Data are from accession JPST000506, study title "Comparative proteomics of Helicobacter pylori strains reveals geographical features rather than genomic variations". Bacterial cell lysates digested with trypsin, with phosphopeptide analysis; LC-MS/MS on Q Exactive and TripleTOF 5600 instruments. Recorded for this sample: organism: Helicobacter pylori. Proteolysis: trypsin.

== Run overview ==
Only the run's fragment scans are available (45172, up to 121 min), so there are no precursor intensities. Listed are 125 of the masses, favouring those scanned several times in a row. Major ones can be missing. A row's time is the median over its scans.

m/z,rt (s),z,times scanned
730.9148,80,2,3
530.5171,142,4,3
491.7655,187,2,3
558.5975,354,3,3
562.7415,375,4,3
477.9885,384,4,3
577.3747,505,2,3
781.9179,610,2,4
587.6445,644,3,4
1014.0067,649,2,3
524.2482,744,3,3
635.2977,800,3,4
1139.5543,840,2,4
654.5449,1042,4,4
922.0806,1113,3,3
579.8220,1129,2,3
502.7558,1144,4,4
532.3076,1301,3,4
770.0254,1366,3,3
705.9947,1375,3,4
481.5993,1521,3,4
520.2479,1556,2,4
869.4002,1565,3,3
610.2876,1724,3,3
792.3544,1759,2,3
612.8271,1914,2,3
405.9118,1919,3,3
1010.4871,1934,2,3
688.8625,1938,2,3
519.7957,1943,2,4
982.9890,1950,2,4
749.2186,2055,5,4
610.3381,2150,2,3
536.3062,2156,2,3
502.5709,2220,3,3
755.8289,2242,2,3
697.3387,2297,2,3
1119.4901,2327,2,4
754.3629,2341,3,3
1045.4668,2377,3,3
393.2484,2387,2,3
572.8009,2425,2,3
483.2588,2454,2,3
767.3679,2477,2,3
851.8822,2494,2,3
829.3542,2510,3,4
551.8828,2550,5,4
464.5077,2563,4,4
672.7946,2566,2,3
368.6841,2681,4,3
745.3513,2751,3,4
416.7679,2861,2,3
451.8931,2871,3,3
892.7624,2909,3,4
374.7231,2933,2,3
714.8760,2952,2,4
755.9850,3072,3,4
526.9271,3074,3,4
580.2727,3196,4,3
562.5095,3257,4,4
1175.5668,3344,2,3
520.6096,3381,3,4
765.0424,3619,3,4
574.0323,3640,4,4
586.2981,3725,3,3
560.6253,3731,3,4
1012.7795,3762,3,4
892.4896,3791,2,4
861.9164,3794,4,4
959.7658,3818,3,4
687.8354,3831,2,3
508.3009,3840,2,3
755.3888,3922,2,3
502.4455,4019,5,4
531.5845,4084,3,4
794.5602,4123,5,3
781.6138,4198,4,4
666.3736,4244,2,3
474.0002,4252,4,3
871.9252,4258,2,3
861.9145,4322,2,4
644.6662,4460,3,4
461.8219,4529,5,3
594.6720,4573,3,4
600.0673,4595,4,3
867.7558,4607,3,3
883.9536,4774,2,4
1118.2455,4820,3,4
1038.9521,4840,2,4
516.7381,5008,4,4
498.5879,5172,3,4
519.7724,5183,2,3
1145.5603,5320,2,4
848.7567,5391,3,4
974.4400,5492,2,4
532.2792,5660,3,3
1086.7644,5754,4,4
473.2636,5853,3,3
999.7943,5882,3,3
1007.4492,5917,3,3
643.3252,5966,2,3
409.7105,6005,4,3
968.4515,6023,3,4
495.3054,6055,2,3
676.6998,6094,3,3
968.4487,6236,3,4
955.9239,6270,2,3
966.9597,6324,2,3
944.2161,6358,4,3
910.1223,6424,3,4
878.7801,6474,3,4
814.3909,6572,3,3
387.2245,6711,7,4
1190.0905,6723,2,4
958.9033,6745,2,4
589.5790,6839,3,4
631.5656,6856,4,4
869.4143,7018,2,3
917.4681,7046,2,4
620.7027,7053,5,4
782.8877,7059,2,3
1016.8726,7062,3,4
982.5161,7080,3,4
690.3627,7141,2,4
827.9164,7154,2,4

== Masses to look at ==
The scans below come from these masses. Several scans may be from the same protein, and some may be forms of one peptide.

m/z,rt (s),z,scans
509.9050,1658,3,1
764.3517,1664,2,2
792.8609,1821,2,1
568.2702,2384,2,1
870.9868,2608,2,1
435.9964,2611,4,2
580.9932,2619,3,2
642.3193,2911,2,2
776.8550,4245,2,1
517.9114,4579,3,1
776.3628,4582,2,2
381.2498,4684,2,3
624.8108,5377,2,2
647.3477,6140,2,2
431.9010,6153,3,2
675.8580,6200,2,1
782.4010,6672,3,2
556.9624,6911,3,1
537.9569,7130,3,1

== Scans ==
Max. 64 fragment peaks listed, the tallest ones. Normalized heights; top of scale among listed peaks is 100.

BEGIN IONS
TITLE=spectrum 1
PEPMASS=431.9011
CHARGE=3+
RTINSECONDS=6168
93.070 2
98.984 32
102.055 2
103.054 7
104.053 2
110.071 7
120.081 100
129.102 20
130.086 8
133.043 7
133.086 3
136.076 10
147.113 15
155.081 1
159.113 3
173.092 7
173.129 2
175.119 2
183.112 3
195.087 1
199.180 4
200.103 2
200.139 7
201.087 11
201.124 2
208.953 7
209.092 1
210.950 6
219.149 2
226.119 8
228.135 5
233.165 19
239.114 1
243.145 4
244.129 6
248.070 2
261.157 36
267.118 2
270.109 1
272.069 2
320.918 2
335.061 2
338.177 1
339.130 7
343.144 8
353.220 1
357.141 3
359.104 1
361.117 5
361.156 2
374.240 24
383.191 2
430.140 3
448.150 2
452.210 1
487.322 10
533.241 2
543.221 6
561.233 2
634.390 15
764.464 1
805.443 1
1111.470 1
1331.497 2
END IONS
Annotated peaks: imm. E = 102.055; imm. F = 120.081; y1-H2O = 129.102; y1-NH3 = 130.086; imm. C(cam) = 133.043; y1 = 147.113; a2 = 173.092; int SL-CO = 173.129; int SL-H2O = 183.112; int IN-CO = 200.139; b2 = 201.087; int SL = 201.124; int IN = 228.135; y2-H2O = 243.145; y2-NH3 = 244.129; int C[Carbamidomethyl]S = 248.070; y2 = 261.157; int C[Carbamidomethyl]SL-H2O = 343.144; b3 = 361.117; int C[Carbamidomethyl]SL = 361.156; y3 = 374.240; b4-H2O = 430.140; b4 = 448.150; y4 = 487.322; a5 = 533.241; b5-H2O = 543.221; b5 = 561.233; y5 = 634.390
Putative peptide: AEC[Carbamidomethyl]SLVFIINK - confident
Source protein: Cytosol aminopeptidase (pepA, O25294)

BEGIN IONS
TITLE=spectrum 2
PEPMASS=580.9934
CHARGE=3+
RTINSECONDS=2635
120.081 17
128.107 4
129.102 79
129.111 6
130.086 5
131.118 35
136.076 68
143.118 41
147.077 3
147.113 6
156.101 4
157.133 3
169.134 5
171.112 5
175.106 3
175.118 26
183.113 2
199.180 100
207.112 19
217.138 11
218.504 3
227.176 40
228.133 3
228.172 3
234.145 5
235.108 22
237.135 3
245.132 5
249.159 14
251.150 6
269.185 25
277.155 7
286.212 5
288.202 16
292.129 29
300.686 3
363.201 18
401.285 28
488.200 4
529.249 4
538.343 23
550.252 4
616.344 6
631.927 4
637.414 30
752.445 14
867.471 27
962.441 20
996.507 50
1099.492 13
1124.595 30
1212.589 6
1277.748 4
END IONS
Annotated peaks: imm. Y = 136.076; y1 = 175.118; a2 = 199.180; int YA-CO = 207.112; b2 = 227.176; int AGV = 228.133; int VK = 228.172; int YA = 235.108; int VH = 237.135; int LY-CO = 249.159; int HL = 251.150; int LY = 277.155; y2 = 288.202; int YAG = 292.129; y3 = 401.285; int KEDD = 488.200; y4 = 538.343; y5 = 637.414; y6 = 752.445; y7 = 867.471; y8 = 996.507; y9 = 1124.595
Putative peptide: ILYAGVKEDDVHLLR - confident
Source protein: Cytosol aminopeptidase (pepA, O25294)

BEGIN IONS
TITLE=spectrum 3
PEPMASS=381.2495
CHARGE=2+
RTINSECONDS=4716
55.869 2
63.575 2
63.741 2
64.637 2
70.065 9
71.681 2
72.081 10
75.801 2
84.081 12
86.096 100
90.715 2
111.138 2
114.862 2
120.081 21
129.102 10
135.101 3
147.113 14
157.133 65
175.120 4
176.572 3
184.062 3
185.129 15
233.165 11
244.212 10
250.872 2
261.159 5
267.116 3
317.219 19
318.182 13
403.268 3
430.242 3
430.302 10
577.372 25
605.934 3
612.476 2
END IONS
Annotated peaks: imm. K-NH3 = 84.081; imm. L/I = 86.096; imm. F = 120.081; y1-H2O = 129.102; y1 = 147.113; a2 = 157.133; b2 = 185.129; int LF-CO = 233.165; int LF = 261.159; y3 = 317.219; int FLG = 318.182; y4 = 430.302; y5 = 577.372
Putative peptide: ALFLGLK - fairly confident
Source protein: Cytosol aminopeptidase (pepA, O25294)

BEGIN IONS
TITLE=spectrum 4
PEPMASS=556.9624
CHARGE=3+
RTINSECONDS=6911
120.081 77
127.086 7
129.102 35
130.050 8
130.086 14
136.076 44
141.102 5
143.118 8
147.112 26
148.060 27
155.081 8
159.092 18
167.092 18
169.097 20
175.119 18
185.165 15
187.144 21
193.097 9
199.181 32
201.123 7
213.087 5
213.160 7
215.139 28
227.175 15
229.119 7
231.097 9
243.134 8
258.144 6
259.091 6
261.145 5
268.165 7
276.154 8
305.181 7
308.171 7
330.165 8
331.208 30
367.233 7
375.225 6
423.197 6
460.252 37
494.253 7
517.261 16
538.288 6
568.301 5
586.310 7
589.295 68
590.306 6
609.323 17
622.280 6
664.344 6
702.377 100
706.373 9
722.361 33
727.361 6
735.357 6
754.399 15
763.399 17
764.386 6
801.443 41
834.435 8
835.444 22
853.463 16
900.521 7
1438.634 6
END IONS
Annotated peaks: y1-H2O = 129.102; y1-NH3 = 130.086; imm. Y = 136.076; y1 = 147.112; imm. W = 159.092; y2-H2O = 258.144; y2 = 276.154; y3 = 375.225; b3 = 494.253; y4 = 538.288; y5 = 609.323; y6 = 706.373; b5 = 722.361; y7 = 763.399; y8 = 834.435; b6 = 835.444
Putative peptide: [Carbamidomethyl]-WLHIDIAGPAYVEK - tentative; WLH[Carbamidomethyl]IDIAGPAYVEK - doubtful
Too few site-determining ions to place the modification firmly.
Source protein: Cytosol aminopeptidase (pepA, O25294), if the peptide is right

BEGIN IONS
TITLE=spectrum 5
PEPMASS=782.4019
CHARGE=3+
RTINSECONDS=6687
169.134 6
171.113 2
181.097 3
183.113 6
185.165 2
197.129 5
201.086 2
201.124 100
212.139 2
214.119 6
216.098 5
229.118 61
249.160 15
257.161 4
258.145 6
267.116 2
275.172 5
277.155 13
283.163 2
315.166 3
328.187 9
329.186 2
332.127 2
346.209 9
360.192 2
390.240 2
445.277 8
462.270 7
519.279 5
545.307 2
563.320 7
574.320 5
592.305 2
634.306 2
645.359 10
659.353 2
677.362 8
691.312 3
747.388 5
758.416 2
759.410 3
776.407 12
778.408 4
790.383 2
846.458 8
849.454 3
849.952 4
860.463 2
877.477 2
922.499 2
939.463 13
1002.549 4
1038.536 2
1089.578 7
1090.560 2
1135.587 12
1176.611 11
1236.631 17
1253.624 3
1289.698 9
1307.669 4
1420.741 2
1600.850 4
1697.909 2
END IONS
Annotated peaks: none
Putative peptide: unknown

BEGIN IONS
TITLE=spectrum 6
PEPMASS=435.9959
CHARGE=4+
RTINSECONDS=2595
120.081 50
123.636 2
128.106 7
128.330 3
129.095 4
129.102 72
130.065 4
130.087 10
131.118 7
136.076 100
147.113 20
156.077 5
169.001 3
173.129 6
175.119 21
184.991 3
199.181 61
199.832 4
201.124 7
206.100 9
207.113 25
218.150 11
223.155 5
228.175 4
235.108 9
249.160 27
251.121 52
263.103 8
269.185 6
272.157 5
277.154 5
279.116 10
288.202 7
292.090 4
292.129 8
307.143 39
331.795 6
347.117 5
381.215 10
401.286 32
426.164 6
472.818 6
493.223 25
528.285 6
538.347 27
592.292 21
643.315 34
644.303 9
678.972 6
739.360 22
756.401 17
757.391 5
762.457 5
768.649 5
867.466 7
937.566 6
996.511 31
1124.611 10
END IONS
Same neutral mass as scan 2, in a different charge state. Shared peaks include that scan's y1, y2, y3, y4, y7, y8 and y9.
Annotated peaks: imm. Y = 136.076; y1 = 175.119; a2 = 199.181; y2 = 288.202; int YAG = 292.129; y3 = 401.286; y4 = 538.347; y7 = 867.466; y8 = 996.511; y9 = 1124.611
Putative peptide: ILYAGVKEDDVHLLR - confident
Source protein: Cytosol aminopeptidase (pepA, O25294)

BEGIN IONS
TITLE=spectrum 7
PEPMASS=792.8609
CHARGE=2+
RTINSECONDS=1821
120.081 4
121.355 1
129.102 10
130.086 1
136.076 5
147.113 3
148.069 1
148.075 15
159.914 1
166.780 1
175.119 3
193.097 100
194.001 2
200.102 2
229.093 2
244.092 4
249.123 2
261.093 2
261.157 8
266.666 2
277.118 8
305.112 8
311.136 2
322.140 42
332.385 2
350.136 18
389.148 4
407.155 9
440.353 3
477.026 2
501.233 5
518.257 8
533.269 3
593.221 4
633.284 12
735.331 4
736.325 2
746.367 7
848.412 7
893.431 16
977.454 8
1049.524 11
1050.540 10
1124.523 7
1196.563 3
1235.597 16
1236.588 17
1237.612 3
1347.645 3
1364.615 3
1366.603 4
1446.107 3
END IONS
Annotated peaks: imm. F = 120.081; y1-H2O = 129.102; y1-NH3 = 130.086; imm. Y = 136.076; y1 = 147.113; a1 = 193.097; int DQ = 244.092; y2 = 261.157; a2 = 322.140; b2 = 350.136; b3-H2O = 389.148; b3 = 407.155; y4-NH3 = 501.233; y4 = 518.257; b5 = 593.221; y5 = 633.284; y6 = 746.367; y7 = 893.431; y9 = 1049.524; y11 = 1235.597; y12 = 1364.615
Putative peptide: [Carbamidomethyl]-YEGEGVFLDQENK - leaning; YE[Carbamidomethyl]GEGVFLDQENK - doubtful
Too few site-determining ions to place the modification firmly.
Source protein: Cytosol aminopeptidase (pepA, O25294)

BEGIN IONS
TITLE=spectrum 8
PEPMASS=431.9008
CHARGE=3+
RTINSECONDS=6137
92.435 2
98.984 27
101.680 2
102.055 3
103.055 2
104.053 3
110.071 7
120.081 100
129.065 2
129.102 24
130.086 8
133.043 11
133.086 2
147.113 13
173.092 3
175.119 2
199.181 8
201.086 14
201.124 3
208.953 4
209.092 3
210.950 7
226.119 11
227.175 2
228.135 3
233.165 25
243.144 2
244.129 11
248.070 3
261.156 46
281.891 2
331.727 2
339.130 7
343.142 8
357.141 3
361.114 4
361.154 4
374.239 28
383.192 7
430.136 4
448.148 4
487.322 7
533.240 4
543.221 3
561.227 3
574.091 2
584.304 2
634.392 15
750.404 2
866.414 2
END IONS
The same precursor as scan 1. The peaks in common include scan 1's b3, b4, b5, y1, y2, y3, y4 and y5.
Annotated peaks: imm. E = 102.055; imm. F = 120.081; y1-H2O = 129.102; y1-NH3 = 130.086; imm. C(cam) = 133.043; y1 = 147.113; a2 = 173.092; int II-CO = 199.181; b2 = 201.086; int SL = 201.124; int II = 227.175; int IN = 228.135; y2-H2O = 243.144; y2-NH3 = 244.129; int C[Carbamidomethyl]S = 248.070; y2 = 261.156; int C[Carbamidomethyl]SL-H2O = 343.142; b3 = 361.114; int C[Carbamidomethyl]SL = 361.154; y3 = 374.239; b4-H2O = 430.136; b4 = 448.148; y4 = 487.322; a5 = 533.240; b5-H2O = 543.221; b5 = 561.227; y5 = 634.392
Putative peptide: AEC[Carbamidomethyl]SLVFIINK - confident
Source protein: Cytosol aminopeptidase (pepA, O25294)

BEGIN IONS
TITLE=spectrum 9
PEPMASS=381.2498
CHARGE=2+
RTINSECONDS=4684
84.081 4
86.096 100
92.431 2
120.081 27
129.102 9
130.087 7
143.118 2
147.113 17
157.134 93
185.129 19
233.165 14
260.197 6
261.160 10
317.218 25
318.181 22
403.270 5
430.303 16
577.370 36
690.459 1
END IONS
Same precursor as scan 3. Recurring here: that scan's b2, y1, y3, y4 and y5.
Annotated peaks: imm. K-NH3 = 84.081; imm. L/I = 86.096; imm. F = 120.081; y1-H2O = 129.102; y1-NH3 = 130.087; y1 = 147.113; a2 = 157.134; b2 = 185.129; int LF-CO = 233.165; y2 = 260.197; int LF = 261.160; y3 = 317.218; int FLG = 318.181; y4 = 430.303; y5 = 577.370; y6 = 690.459
Putative peptide: ALFLGLK - confident
Source protein: Cytosol aminopeptidase (pepA, O25294)

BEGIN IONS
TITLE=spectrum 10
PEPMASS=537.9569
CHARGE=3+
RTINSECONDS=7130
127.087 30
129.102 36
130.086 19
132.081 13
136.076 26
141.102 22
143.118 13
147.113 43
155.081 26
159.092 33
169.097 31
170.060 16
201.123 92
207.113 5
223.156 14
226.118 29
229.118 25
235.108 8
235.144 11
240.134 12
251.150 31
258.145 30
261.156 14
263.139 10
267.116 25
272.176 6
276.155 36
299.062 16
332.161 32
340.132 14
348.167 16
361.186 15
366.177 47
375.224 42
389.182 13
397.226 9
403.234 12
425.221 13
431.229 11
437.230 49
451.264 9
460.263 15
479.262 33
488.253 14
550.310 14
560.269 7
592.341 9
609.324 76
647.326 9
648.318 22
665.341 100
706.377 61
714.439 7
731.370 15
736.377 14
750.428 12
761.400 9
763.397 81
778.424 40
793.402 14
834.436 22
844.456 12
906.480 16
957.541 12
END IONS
Annotated peaks: int GP-CO = 127.087; y1-H2O = 129.102; y1-NH3 = 130.086; imm. Y = 136.076; int PA-CO = 141.102; y1 = 147.113; int GP = 155.081; imm. W = 159.092; int PA = 169.097; int ID-CO = 201.123; int AY-CO = 207.113; int LH-CO = 223.156; int AGP = 226.118; int ID = 229.118; int AY = 235.108; int YV-CO = 235.144; int LH = 251.150; y2-H2O = 258.145; int YV = 263.139; a2 = 272.176; y2 = 276.155; int PAY = 332.161; int HID = 366.177; y3 = 375.224; int GPAY = 389.182; int PAYV = 431.229; b3 = 437.230; int LHID = 479.262; b4 = 550.310; int PAYVE = 560.269; y5 = 609.324; b5-H2O = 647.326; b5 = 665.341; y6 = 706.377; a6 = 750.428; y7 = 763.397; b6 = 778.424; y8 = 834.436; b8 = 906.480
Putative peptide: WLHIDIAGPAYVEK - confident
Source protein: Cytosol aminopeptidase (pepA, O25294)

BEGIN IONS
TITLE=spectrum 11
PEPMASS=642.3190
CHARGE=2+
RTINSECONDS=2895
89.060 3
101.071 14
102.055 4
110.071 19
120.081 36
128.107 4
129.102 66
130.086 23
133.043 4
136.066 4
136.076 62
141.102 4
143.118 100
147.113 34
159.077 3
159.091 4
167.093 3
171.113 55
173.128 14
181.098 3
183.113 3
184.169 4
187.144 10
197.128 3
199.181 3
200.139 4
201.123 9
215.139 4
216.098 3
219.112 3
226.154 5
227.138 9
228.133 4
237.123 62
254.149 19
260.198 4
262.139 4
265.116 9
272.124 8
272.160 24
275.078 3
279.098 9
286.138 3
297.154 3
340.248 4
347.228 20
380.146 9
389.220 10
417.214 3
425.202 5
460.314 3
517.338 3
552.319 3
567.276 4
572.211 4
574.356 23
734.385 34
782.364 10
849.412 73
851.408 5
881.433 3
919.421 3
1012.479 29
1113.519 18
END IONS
Annotated peaks: y1-H2O = 129.102; y1-NH3 = 130.086; imm. C(cam) = 133.043; imm. Y = 136.076; a2 = 143.118; y1 = 147.113; b2 = 171.113; int LS-CO = 173.128; int LS-H2O = 183.113; int LT-CO = 187.144; int LT-H2O = 197.128; int LS = 201.123; int LT = 215.139; int GGL = 228.133; int TY-CO = 237.123; b3-H2O = 254.149; y2 = 260.198; int TY = 265.116; b3 = 272.160; int C[Carbamidomethyl]GG = 275.078; int YD = 279.098; y3 = 347.228; int TYD = 380.146; b4-H2O = 417.214; y4 = 460.314; y5 = 517.338; y6 = 574.356; y7 = 734.385; y8 = 849.412; y9 = 1012.479; y10 = 1113.519
Putative peptide: GLTYDC[Carbamidomethyl]GGLSLK - confident
Source protein: Cytosol aminopeptidase (pepA, O25294)

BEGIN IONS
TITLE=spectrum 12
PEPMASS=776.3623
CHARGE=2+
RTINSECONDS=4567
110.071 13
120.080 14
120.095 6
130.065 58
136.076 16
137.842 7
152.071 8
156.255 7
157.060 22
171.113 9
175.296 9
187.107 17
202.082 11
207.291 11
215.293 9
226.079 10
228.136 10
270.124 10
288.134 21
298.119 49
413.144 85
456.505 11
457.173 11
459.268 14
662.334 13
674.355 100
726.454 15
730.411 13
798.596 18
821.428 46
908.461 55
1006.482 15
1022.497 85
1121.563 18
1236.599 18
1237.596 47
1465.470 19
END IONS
Annotated peaks: imm. F = 120.080; int NS = 202.082; int AGV = 228.136; a2 = 288.134; b2-H2O = 298.119; b3-H2O = 413.144; y5 = 459.268; y8 = 674.355; y9 = 821.428; y10 = 908.461; y11 = 1022.497; y12 = 1121.563; y13 = 1236.599
Putative peptide: EWDVNSFGASGAGVR - confident
Source protein: Cytosol aminopeptidase (pepA, O25294)

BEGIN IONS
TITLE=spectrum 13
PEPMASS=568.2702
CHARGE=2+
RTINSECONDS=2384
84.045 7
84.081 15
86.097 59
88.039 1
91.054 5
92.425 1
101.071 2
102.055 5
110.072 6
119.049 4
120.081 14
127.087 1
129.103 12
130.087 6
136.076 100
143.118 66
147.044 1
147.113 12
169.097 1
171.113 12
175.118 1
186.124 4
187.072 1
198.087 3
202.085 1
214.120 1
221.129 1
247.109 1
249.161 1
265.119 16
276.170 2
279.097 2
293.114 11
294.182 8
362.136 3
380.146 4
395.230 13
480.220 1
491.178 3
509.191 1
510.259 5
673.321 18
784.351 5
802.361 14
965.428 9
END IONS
Annotated peaks: imm. E-H2O = 84.045; imm. K-NH3 = 84.081; imm. L/I = 86.097; imm. D = 88.039; imm. E = 102.055; imm. F = 120.081; y1-H2O = 129.103; y1-NH3 = 130.087; imm. Y = 136.076; a2 = 143.118; y1 = 147.113; b2 = 171.113; int YE-CO = 265.119; y2-H2O = 276.170; int YD = 279.097; int YE = 293.114; y2 = 294.182; int YDT-H2O = 362.136; int YDT = 380.146; y3 = 395.230; int EYDT = 509.191; y4 = 510.259; y5 = 673.321; y6-H2O = 784.351; y6 = 802.361; y7 = 965.428
Putative peptide: GLYEYDTFK - confident
Source protein: Cytosol aminopeptidase (pepA, O25294)

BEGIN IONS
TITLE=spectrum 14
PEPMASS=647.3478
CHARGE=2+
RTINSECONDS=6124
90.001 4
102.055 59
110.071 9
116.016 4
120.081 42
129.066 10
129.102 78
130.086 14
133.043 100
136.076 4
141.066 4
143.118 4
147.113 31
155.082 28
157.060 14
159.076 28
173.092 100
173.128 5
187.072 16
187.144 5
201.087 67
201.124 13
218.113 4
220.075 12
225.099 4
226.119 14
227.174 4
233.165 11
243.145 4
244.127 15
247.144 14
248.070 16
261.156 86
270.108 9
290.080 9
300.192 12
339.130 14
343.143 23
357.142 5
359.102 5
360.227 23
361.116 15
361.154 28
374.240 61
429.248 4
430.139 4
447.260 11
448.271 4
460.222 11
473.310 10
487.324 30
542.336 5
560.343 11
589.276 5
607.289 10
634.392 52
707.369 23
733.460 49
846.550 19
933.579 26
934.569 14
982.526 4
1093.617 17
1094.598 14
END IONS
The same neutral mass as scan 1, at another charge. Recurring here: that scan's b2, b3, y1, y2, y3, y4 and y5.
Annotated peaks: imm. E = 102.055; imm. F = 120.081; y1-H2O = 129.102; y1-NH3 = 130.086; imm. C(cam) = 133.043; y1 = 147.113; a2 = 173.092; int SL-CO = 173.128; b2 = 201.087; int SL = 201.124; int C[Carbamidomethyl]S-CO = 220.075; int II = 227.174; y2-H2O = 243.145; y2-NH3 = 244.127; int VF = 247.144; int C[Carbamidomethyl]S = 248.070; y2 = 261.156; int EC[Carbamidomethyl] = 290.080; int SLV = 300.192; int C[Carbamidomethyl]SL-H2O = 343.143; int LVF = 360.227; b3 = 361.116; int C[Carbamidomethyl]SL = 361.154; y3 = 374.240; b4-H2O = 430.139; int SLVF = 447.260; int C[Carbamidomethyl]SLV = 460.222; int LVFI = 473.310; y4 = 487.324; y5 = 634.392; y6 = 733.460; y7 = 846.550; y8 = 933.579; y9 = 1093.617
Putative peptide: AEC[Carbamidomethyl]SLVFIINK - confident
Source protein: Cytosol aminopeptidase (pepA, O25294)

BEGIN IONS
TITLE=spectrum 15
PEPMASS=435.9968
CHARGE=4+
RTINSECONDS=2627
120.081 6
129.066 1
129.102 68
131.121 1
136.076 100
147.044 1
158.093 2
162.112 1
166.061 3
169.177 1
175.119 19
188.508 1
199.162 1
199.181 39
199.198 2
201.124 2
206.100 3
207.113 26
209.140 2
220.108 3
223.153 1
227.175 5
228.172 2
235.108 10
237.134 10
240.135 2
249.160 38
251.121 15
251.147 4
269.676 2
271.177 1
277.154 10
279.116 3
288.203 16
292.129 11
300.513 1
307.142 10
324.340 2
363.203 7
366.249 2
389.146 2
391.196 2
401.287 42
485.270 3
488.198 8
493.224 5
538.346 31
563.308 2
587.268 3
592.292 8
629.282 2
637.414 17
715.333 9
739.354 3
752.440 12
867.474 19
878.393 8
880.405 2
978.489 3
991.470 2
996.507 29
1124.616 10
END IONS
The same neutral mass as scan 2, at another charge and at about the same time. Shared peaks include that scan's y1, y2, y3, y4, y5, y6, y7 and y8.
Annotated peaks: int AG = 129.066; imm. Y = 136.076; y1-NH3 = 158.093; y1 = 175.119; a2 = 199.181; int YA-CO = 207.113; int VH-CO = 209.140; b2 = 227.175; int VK = 228.172; int YA = 235.108; int VH = 237.134; int LY-CO = 249.160; y4²⁺ = 269.676; y2-NH3 = 271.177; int LY = 277.154; y2 = 288.203; int YAG = 292.129; int YAGV = 391.196; y3 = 401.287; int KEDD = 488.198; y4 = 538.346; y5 = 637.414; y6 = 752.440; y7 = 867.474; y8 = 996.507
Putative peptide: ILYAGVKEDDVHLLR - confident
Source protein: Cytosol aminopeptidase (pepA, O25294)

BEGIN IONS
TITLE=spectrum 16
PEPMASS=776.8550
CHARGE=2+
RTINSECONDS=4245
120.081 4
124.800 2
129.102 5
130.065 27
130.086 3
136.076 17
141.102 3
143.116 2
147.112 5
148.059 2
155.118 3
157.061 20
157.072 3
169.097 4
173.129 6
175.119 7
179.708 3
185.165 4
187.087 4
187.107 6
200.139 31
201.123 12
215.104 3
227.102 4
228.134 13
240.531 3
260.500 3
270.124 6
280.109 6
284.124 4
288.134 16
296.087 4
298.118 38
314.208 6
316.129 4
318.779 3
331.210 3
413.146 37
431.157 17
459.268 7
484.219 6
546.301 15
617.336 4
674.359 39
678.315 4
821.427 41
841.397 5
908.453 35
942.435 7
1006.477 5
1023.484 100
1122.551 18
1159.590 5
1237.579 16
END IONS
Against scan 12, the neutral mass is about 0.99 Da heavier. The peaks in common include scan 12's y5, y8, y9 and y10. Moved by the same mass: that scan's y11 to 1023.484, y12 to 1122.551, y13 to 1237.579.
Annotated peaks: imm. F = 120.081; y1 = 175.119; int DV-CO = 187.107; int DV = 215.104; int AGV = 228.134; a2 = 288.134; b2-H2O = 298.118; b2 = 316.129; y3 = 331.210; b3-H2O = 413.146; b3 = 431.157; y5 = 459.268; y6 = 546.301; y7 = 617.336; y8 = 674.359; y9 = 821.427; y10 = 908.453; y11 = 1023.484; y12 = 1122.551; y13 = 1237.579
Putative peptide: EWDVN[Deamidated]SFGASGAGVR - confident
Source protein: Cytosol aminopeptidase (pepA, O25294)

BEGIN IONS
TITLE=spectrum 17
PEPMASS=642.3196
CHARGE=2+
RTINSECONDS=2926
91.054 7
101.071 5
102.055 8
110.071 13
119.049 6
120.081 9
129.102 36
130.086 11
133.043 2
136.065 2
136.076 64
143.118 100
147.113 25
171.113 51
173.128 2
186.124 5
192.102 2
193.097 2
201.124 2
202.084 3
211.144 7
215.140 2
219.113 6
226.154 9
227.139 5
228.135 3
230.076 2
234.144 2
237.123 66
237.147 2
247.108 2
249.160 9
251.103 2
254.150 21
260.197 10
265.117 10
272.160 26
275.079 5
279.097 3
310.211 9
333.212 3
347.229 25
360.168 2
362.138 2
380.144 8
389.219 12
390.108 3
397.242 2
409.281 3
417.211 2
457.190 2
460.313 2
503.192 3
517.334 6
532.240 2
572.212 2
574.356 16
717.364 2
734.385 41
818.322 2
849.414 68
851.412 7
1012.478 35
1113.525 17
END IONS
Same precursor as scan 11. The peaks in common include that scan's y3, y4, y5, y6, y7, y8, y9 and y10.
Annotated peaks: y1-H2O = 129.102; y1-NH3 = 130.086; imm. C(cam) = 133.043; imm. Y = 136.076; a2 = 143.118; y1 = 147.113; b2 = 171.113; int LS-CO = 173.128; int LS = 201.124; int LT = 215.140; int GGL = 228.135; int TY-CO = 237.123; int TY-H2O = 247.108; int YD-CO = 251.103; b3-H2O = 254.150; y2 = 260.197; int TY = 265.117; b3 = 272.160; int C[Carbamidomethyl]GG = 275.079; int YD = 279.097; y3 = 347.229; int TYD = 380.144; int DC[Carbamidomethyl]GG = 390.108; b4-H2O = 417.211; y4 = 460.313; y5 = 517.334; b5-H2O = 532.240; y6 = 574.356; y7-NH3 = 717.364; y7 = 734.385; y8 = 849.414; y9 = 1012.478; y10 = 1113.525
Putative peptide: GLTYDC[Carbamidomethyl]GGLSLK - confident
Source protein: Cytosol aminopeptidase (pepA, O25294)

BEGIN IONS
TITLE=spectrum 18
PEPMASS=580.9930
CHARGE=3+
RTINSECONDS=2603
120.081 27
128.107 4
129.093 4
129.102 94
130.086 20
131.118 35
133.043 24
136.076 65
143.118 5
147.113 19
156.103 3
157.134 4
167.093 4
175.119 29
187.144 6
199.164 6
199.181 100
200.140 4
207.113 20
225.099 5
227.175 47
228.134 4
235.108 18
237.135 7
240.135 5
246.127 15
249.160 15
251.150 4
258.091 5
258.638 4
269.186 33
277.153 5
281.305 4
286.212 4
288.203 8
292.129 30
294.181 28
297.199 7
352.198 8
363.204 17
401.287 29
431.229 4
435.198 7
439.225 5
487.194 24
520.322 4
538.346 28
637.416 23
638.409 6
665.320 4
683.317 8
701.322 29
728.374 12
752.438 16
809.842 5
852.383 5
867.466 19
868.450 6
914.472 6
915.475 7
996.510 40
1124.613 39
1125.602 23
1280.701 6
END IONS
The same neutral mass as scan 15, in a different charge state and at about the same time. The peaks in common include scan 15's y1, y2, y3, y4, y5, y6, y7 and y8.
Annotated peaks: imm. Y = 136.076; y1 = 175.119; a2 = 199.181; int YA-CO = 207.113; b2 = 227.175; int AGV = 228.134; int YA = 235.108; int VH = 237.135; int LY-CO = 249.160; int HL = 251.150; int LY = 277.153; y2 = 288.203; int YAG = 292.129; y3 = 401.287; y4 = 538.346; y5 = 637.416; y6 = 752.438; y7 = 867.466; y8 = 996.510; y9 = 1124.613; y11 = 1280.701
Putative peptide: ILYAGVKEDDVHLLR - confident
Source protein: Cytosol aminopeptidase (pepA, O25294)

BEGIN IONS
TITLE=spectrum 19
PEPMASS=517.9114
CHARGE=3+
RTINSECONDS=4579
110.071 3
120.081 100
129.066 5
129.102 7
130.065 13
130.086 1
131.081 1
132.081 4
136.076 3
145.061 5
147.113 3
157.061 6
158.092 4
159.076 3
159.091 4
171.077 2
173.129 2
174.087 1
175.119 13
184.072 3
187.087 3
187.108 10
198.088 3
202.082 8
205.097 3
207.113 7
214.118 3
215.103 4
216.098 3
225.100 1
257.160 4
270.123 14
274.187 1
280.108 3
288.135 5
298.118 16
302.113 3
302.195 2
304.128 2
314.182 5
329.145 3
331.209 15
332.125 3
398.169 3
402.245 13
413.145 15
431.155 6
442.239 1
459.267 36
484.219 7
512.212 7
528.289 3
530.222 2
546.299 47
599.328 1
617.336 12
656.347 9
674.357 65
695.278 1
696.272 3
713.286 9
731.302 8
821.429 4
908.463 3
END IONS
The same neutral mass as scan 12, in a different charge state and at about the same time. Shared peaks include that scan's y5, y8, y9 and y10.
Annotated peaks: imm. F = 120.081; int GA = 129.066; int AS-CO = 131.081; int SG = 145.061; y1-NH3 = 158.092; int AS = 159.076; imm. W = 159.091; int NS-CO = 174.087; y1 = 175.119; int NS-H2O = 184.072; int DV-CO = 187.108; int GAS-H2O = 198.088; int NS = 202.082; int FG = 205.097; int VN = 214.118; int DV = 215.103; int GAS = 216.098; y2-NH3 = 257.160; y2 = 274.187; a2 = 288.135; b2-H2O = 298.118; int WD = 302.113; y3-NH3 = 314.182; int DVN = 329.145; y3 = 331.209; y4 = 402.245; b3-H2O = 413.145; b3 = 431.155; y5-NH3 = 442.239; y5 = 459.267; b4-H2O = 512.212; y6-H2O = 528.289; b4 = 530.222; y6 = 546.299; y7-H2O = 599.328; y7 = 617.336; y8-H2O = 656.347; y8 = 674.357; b6-H2O = 713.286; b6 = 731.302; y9 = 821.429; y10 = 908.463
Putative peptide: EWDVNSFGASGAGVR - confident
Source protein: Cytosol aminopeptidase (pepA, O25294)

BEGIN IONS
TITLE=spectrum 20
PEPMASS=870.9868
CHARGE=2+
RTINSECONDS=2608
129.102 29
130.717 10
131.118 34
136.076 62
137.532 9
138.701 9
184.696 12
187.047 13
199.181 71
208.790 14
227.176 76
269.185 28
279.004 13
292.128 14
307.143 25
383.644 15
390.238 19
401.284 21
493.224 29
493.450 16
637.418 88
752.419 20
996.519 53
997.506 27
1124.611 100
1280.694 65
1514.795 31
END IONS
The same neutral mass as scan 2, at another charge and at about the same time. Shared peaks include that scan's b2, y3, y5, y8 and y9.
Annotated peaks: imm. Y = 136.076; a2 = 199.181; b2 = 227.176; int YAG = 292.128; b3 = 390.238; y3 = 401.284; y5 = 637.418; y8 = 996.519; y9 = 1124.611; y11 = 1280.694; y13 = 1514.795
Putative peptide: ILYAGVKEDDVHLLR - confident
Source protein: Cytosol aminopeptidase (pepA, O25294)

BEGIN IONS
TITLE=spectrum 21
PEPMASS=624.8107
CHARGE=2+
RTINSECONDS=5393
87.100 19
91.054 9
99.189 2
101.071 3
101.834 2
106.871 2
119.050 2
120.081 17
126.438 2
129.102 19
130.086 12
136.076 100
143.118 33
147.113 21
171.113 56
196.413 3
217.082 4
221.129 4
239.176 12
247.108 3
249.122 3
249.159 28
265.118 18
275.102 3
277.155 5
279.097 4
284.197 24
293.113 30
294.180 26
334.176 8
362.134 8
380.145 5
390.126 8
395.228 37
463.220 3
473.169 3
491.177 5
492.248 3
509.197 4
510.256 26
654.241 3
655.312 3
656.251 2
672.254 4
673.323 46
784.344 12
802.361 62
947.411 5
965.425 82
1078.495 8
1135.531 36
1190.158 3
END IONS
Against scan 13, the neutral mass is about 113.08 Da heavier. Recurring here: that scan's y1, y2, y3, y4, y5, y6 and y7. Shifted by that mass: scan 13's b2 to 284.197 (b3 here).
Annotated peaks: imm. F = 120.081; y1-H2O = 129.102; y1-NH3 = 130.086; imm. Y = 136.076; a2 = 143.118; y1 = 147.113; b2 = 171.113; int DT = 217.082; int TF-CO = 221.129; int TF = 249.122; int YE-CO = 265.118; int YE-H2O = 275.102; y2-NH3 = 277.155; int YD = 279.097; b3 = 284.197; int YE = 293.113; y2 = 294.180; int GLY = 334.176; int YDT-H2O = 362.134; int YDT = 380.145; y3 = 395.228; int GLYE = 463.220; y4-H2O = 492.248; y4 = 510.256; y5-H2O = 655.312; y5 = 673.323; y6-H2O = 784.344; y6 = 802.361; y7-H2O = 947.411; y7 = 965.425; y9 = 1135.531
Putative peptide: LGLYEYDTFK - confident
Source protein: Cytosol aminopeptidase (pepA, O25294)

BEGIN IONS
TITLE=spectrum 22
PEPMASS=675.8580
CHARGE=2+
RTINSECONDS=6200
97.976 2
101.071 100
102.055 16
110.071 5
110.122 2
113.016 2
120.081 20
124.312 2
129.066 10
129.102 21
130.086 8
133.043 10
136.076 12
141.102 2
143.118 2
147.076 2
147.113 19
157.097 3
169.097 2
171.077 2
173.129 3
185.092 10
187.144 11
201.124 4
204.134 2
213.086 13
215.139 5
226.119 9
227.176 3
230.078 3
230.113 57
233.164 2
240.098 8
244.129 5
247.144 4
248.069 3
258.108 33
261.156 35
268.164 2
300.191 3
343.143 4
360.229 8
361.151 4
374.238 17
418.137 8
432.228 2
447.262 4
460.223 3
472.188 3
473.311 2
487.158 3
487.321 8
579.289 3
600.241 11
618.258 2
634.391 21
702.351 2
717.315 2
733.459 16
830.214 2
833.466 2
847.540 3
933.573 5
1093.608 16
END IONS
Relative to scan 1, the neutral mass is about 57.02 Da heavier. Recurring here: scan 1's y1, y2, y3, y4 and y5. Moved by the same mass: scan 1's b2 to 258.108, b3 to 418.137, b5 to 618.258.
Annotated peaks: a1 = 101.071; imm. E = 102.055; imm. F = 120.081; b1 = 129.066; y1-H2O = 129.102; y1-NH3 = 130.086; imm. C(cam) = 133.043; y1 = 147.113; int SL-CO = 173.129; int SL = 201.124; int II = 227.176; a2 = 230.113; b2-H2O = 240.098; y2-NH3 = 244.129; int VF = 247.144; int C[Carbamidomethyl]S = 248.069; b2 = 258.108; y2 = 261.156; int SLV = 300.191; int C[Carbamidomethyl]SL-H2O = 343.143; int LVF = 360.229; int C[Carbamidomethyl]SL = 361.151; y3 = 374.238; b3 = 418.137; int SLVF = 447.262; int C[Carbamidomethyl]SLV = 460.223; int LVFI = 473.311; b4-H2O = 487.158; y4 = 487.321; b5-H2O = 600.241; b5 = 618.258; y5 = 634.391; b6 = 717.315; y6 = 733.459; y8 = 933.573; y9 = 1093.608
Putative peptide: [Carbamidomethyl]-AEC[Carbamidomethyl]SLVFIINK - leaning; AE[Carbamidomethyl]C[Carbamidomethyl]SLVFIINK - doubtful
Too few site-determining ions to place the modification firmly.
Source protein: Cytosol aminopeptidase (pepA, O25294)

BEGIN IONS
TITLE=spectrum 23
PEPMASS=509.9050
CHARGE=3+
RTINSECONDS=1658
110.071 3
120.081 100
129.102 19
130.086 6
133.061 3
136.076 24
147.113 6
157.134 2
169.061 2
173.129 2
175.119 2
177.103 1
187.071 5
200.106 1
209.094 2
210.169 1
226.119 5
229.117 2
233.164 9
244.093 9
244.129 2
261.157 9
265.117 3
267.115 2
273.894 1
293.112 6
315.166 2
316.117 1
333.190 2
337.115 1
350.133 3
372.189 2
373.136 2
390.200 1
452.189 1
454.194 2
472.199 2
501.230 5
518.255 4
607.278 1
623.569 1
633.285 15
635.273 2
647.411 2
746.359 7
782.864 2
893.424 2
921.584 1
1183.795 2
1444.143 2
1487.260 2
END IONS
Annotated peaks: imm. F = 120.081; y1-H2O = 129.102; y1-NH3 = 130.086; imm. Y = 136.076; y1 = 147.113; int EG-H2O = 169.061; int EG = 187.071; int LD = 229.117; int DQ = 244.093; y2-NH3 = 244.129; y2 = 261.157; a2 = 265.117; b2 = 293.112; b3 = 350.133; y3-H2O = 372.189; int DQE = 373.136; y3 = 390.200; y4-NH3 = 501.230; y4 = 518.255; y5 = 633.285; b6 = 635.273; y6 = 746.359; y7 = 893.424
Putative peptide: YEGEGVFLDQENK - confident
Source protein: Cytosol aminopeptidase (pepA, O25294)

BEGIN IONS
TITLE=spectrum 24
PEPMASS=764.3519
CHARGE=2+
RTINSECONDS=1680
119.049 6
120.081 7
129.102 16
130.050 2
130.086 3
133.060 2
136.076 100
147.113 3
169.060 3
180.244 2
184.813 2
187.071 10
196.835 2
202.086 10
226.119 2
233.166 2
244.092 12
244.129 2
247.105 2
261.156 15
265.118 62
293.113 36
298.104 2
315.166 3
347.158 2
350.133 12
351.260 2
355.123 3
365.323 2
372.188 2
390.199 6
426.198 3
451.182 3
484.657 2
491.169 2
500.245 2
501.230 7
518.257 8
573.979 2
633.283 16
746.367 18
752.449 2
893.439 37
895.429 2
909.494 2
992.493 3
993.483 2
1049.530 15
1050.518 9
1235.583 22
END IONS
Same neutral mass as scan 23, in a different charge state and at about the same time. Shared peaks include that scan's b3, y1, y2, y3, y4, y5, y6 and y7.
Annotated peaks: imm. F = 120.081; y1-H2O = 129.102; y1-NH3 = 130.086; imm. Y = 136.076; y1 = 147.113; int EG-H2O = 169.060; int EG = 187.071; int DQ = 244.092; y2-NH3 = 244.129; y2 = 261.156; a2 = 265.118; b2 = 293.113; b3 = 350.133; y3-H2O = 372.188; y3 = 390.199; y4-H2O = 500.245; y4-NH3 = 501.230; y4 = 518.257; y5 = 633.283; y6 = 746.367; y7 = 893.439; b8 = 895.429; y8 = 992.493; y9 = 1049.530; y11 = 1235.583
Putative peptide: YEGEGVFLDQENK - confident
Source protein: Cytosol aminopeptidase (pepA, O25294)

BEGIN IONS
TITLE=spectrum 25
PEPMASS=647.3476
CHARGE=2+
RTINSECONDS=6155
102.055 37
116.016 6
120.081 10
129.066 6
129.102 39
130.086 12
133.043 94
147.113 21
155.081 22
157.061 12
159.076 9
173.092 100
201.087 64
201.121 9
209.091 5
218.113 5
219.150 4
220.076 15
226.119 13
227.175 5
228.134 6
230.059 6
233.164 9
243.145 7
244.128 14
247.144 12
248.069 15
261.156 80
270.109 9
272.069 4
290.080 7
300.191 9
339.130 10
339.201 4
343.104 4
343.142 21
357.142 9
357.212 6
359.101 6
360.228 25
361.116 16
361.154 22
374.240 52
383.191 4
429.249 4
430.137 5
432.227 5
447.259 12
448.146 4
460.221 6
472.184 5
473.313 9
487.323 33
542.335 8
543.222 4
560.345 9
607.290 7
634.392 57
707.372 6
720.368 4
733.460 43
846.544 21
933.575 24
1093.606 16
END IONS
The same neutral mass as scan 8, at another charge and at about the same time. Shared peaks include scan 8's b2, b3, b4, y1, y2, y3, y4 and y5.
Annotated peaks: imm. E = 102.055; imm. F = 120.081; y1-H2O = 129.102; y1-NH3 = 130.086; imm. C(cam) = 133.043; y1 = 147.113; a2 = 173.092; b2 = 201.087; int SL = 201.121; int VF-CO = 219.150; int C[Carbamidomethyl]S-CO = 220.076; int II = 227.175; int IN = 228.134; int C[Carbamidomethyl]S-H2O = 230.059; y2-H2O = 243.145; y2-NH3 = 244.128; int VF = 247.144; int C[Carbamidomethyl]S = 248.069; y2 = 261.156; int EC[Carbamidomethyl]-H2O = 272.069; int EC[Carbamidomethyl] = 290.080; int SLV = 300.191; b3-H2O = 343.104; int C[Carbamidomethyl]SL-H2O = 343.142; y3-NH3 = 357.212; int LVF = 360.228; b3 = 361.116; int C[Carbamidomethyl]SL = 361.154; y3 = 374.240; b4-H2O = 430.137; int SLVF = 447.259; b4 = 448.146; int C[Carbamidomethyl]SLV = 460.221; int LVFI = 473.313; y4 = 487.323; b5-H2O = 543.222; y5 = 634.392; y6 = 733.460; y7 = 846.544; y8 = 933.575; y9 = 1093.606
Putative peptide: AEC[Carbamidomethyl]SLVFIINK - confident
Source protein: Cytosol aminopeptidase (pepA, O25294)

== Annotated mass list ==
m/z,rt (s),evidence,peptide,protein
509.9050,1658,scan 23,YEGEGVFLDQENK,pepA
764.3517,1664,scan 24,YEGEGVFLDQENK,pepA
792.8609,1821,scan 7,[Carbamidomethyl]-YEGEGVFLDQENK (site uncertain),pepA
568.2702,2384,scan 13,GLYEYDTFK,pepA
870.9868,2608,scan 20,ILYAGVKEDDVHLLR,pepA
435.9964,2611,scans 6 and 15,ILYAGVKEDDVHLLR,pepA
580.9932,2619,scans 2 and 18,ILYAGVKEDDVHLLR,pepA
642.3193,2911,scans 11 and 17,GLTYDC[Carbamidomethyl]GGLSLK,pepA
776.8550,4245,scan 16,EWDVN[Deamidated]SFGASGAGVR,pepA
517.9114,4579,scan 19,EWDVNSFGASGAGVR,pepA
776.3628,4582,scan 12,EWDVNSFGASGAGVR,pepA
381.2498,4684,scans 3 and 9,ALFLGLK,pepA
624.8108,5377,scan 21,LGLYEYDTFK,pepA
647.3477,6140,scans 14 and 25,AEC[Carbamidomethyl]SLVFIINK,pepA
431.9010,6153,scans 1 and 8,AEC[Carbamidomethyl]SLVFIINK,pepA
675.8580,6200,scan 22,[Carbamidomethyl]-AEC[Carbamidomethyl]SLVFIINK (site uncertain),pepA
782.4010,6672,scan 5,no label,-
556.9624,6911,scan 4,[Carbamidomethyl]-WLHIDIAGPAYVEK (uncertain),"pepA, if the peptide is right"
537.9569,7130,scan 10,WLHIDIAGPAYVEK,pepA

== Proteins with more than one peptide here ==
- Scans 1, 2, 3, 6, 7, 8, 9, 10, 11, 12, 13, 14, 15, 16, 17, 18, 19, 20, 21, 22, 23, 24 and 25: 9 peptides of Cytosol aminopeptidase (pepA, O25294). These scans cover residues 16-26, 44-71, 111-127, 259-270 and 455-483 of its 496 residues. Scan 4 may belong here too.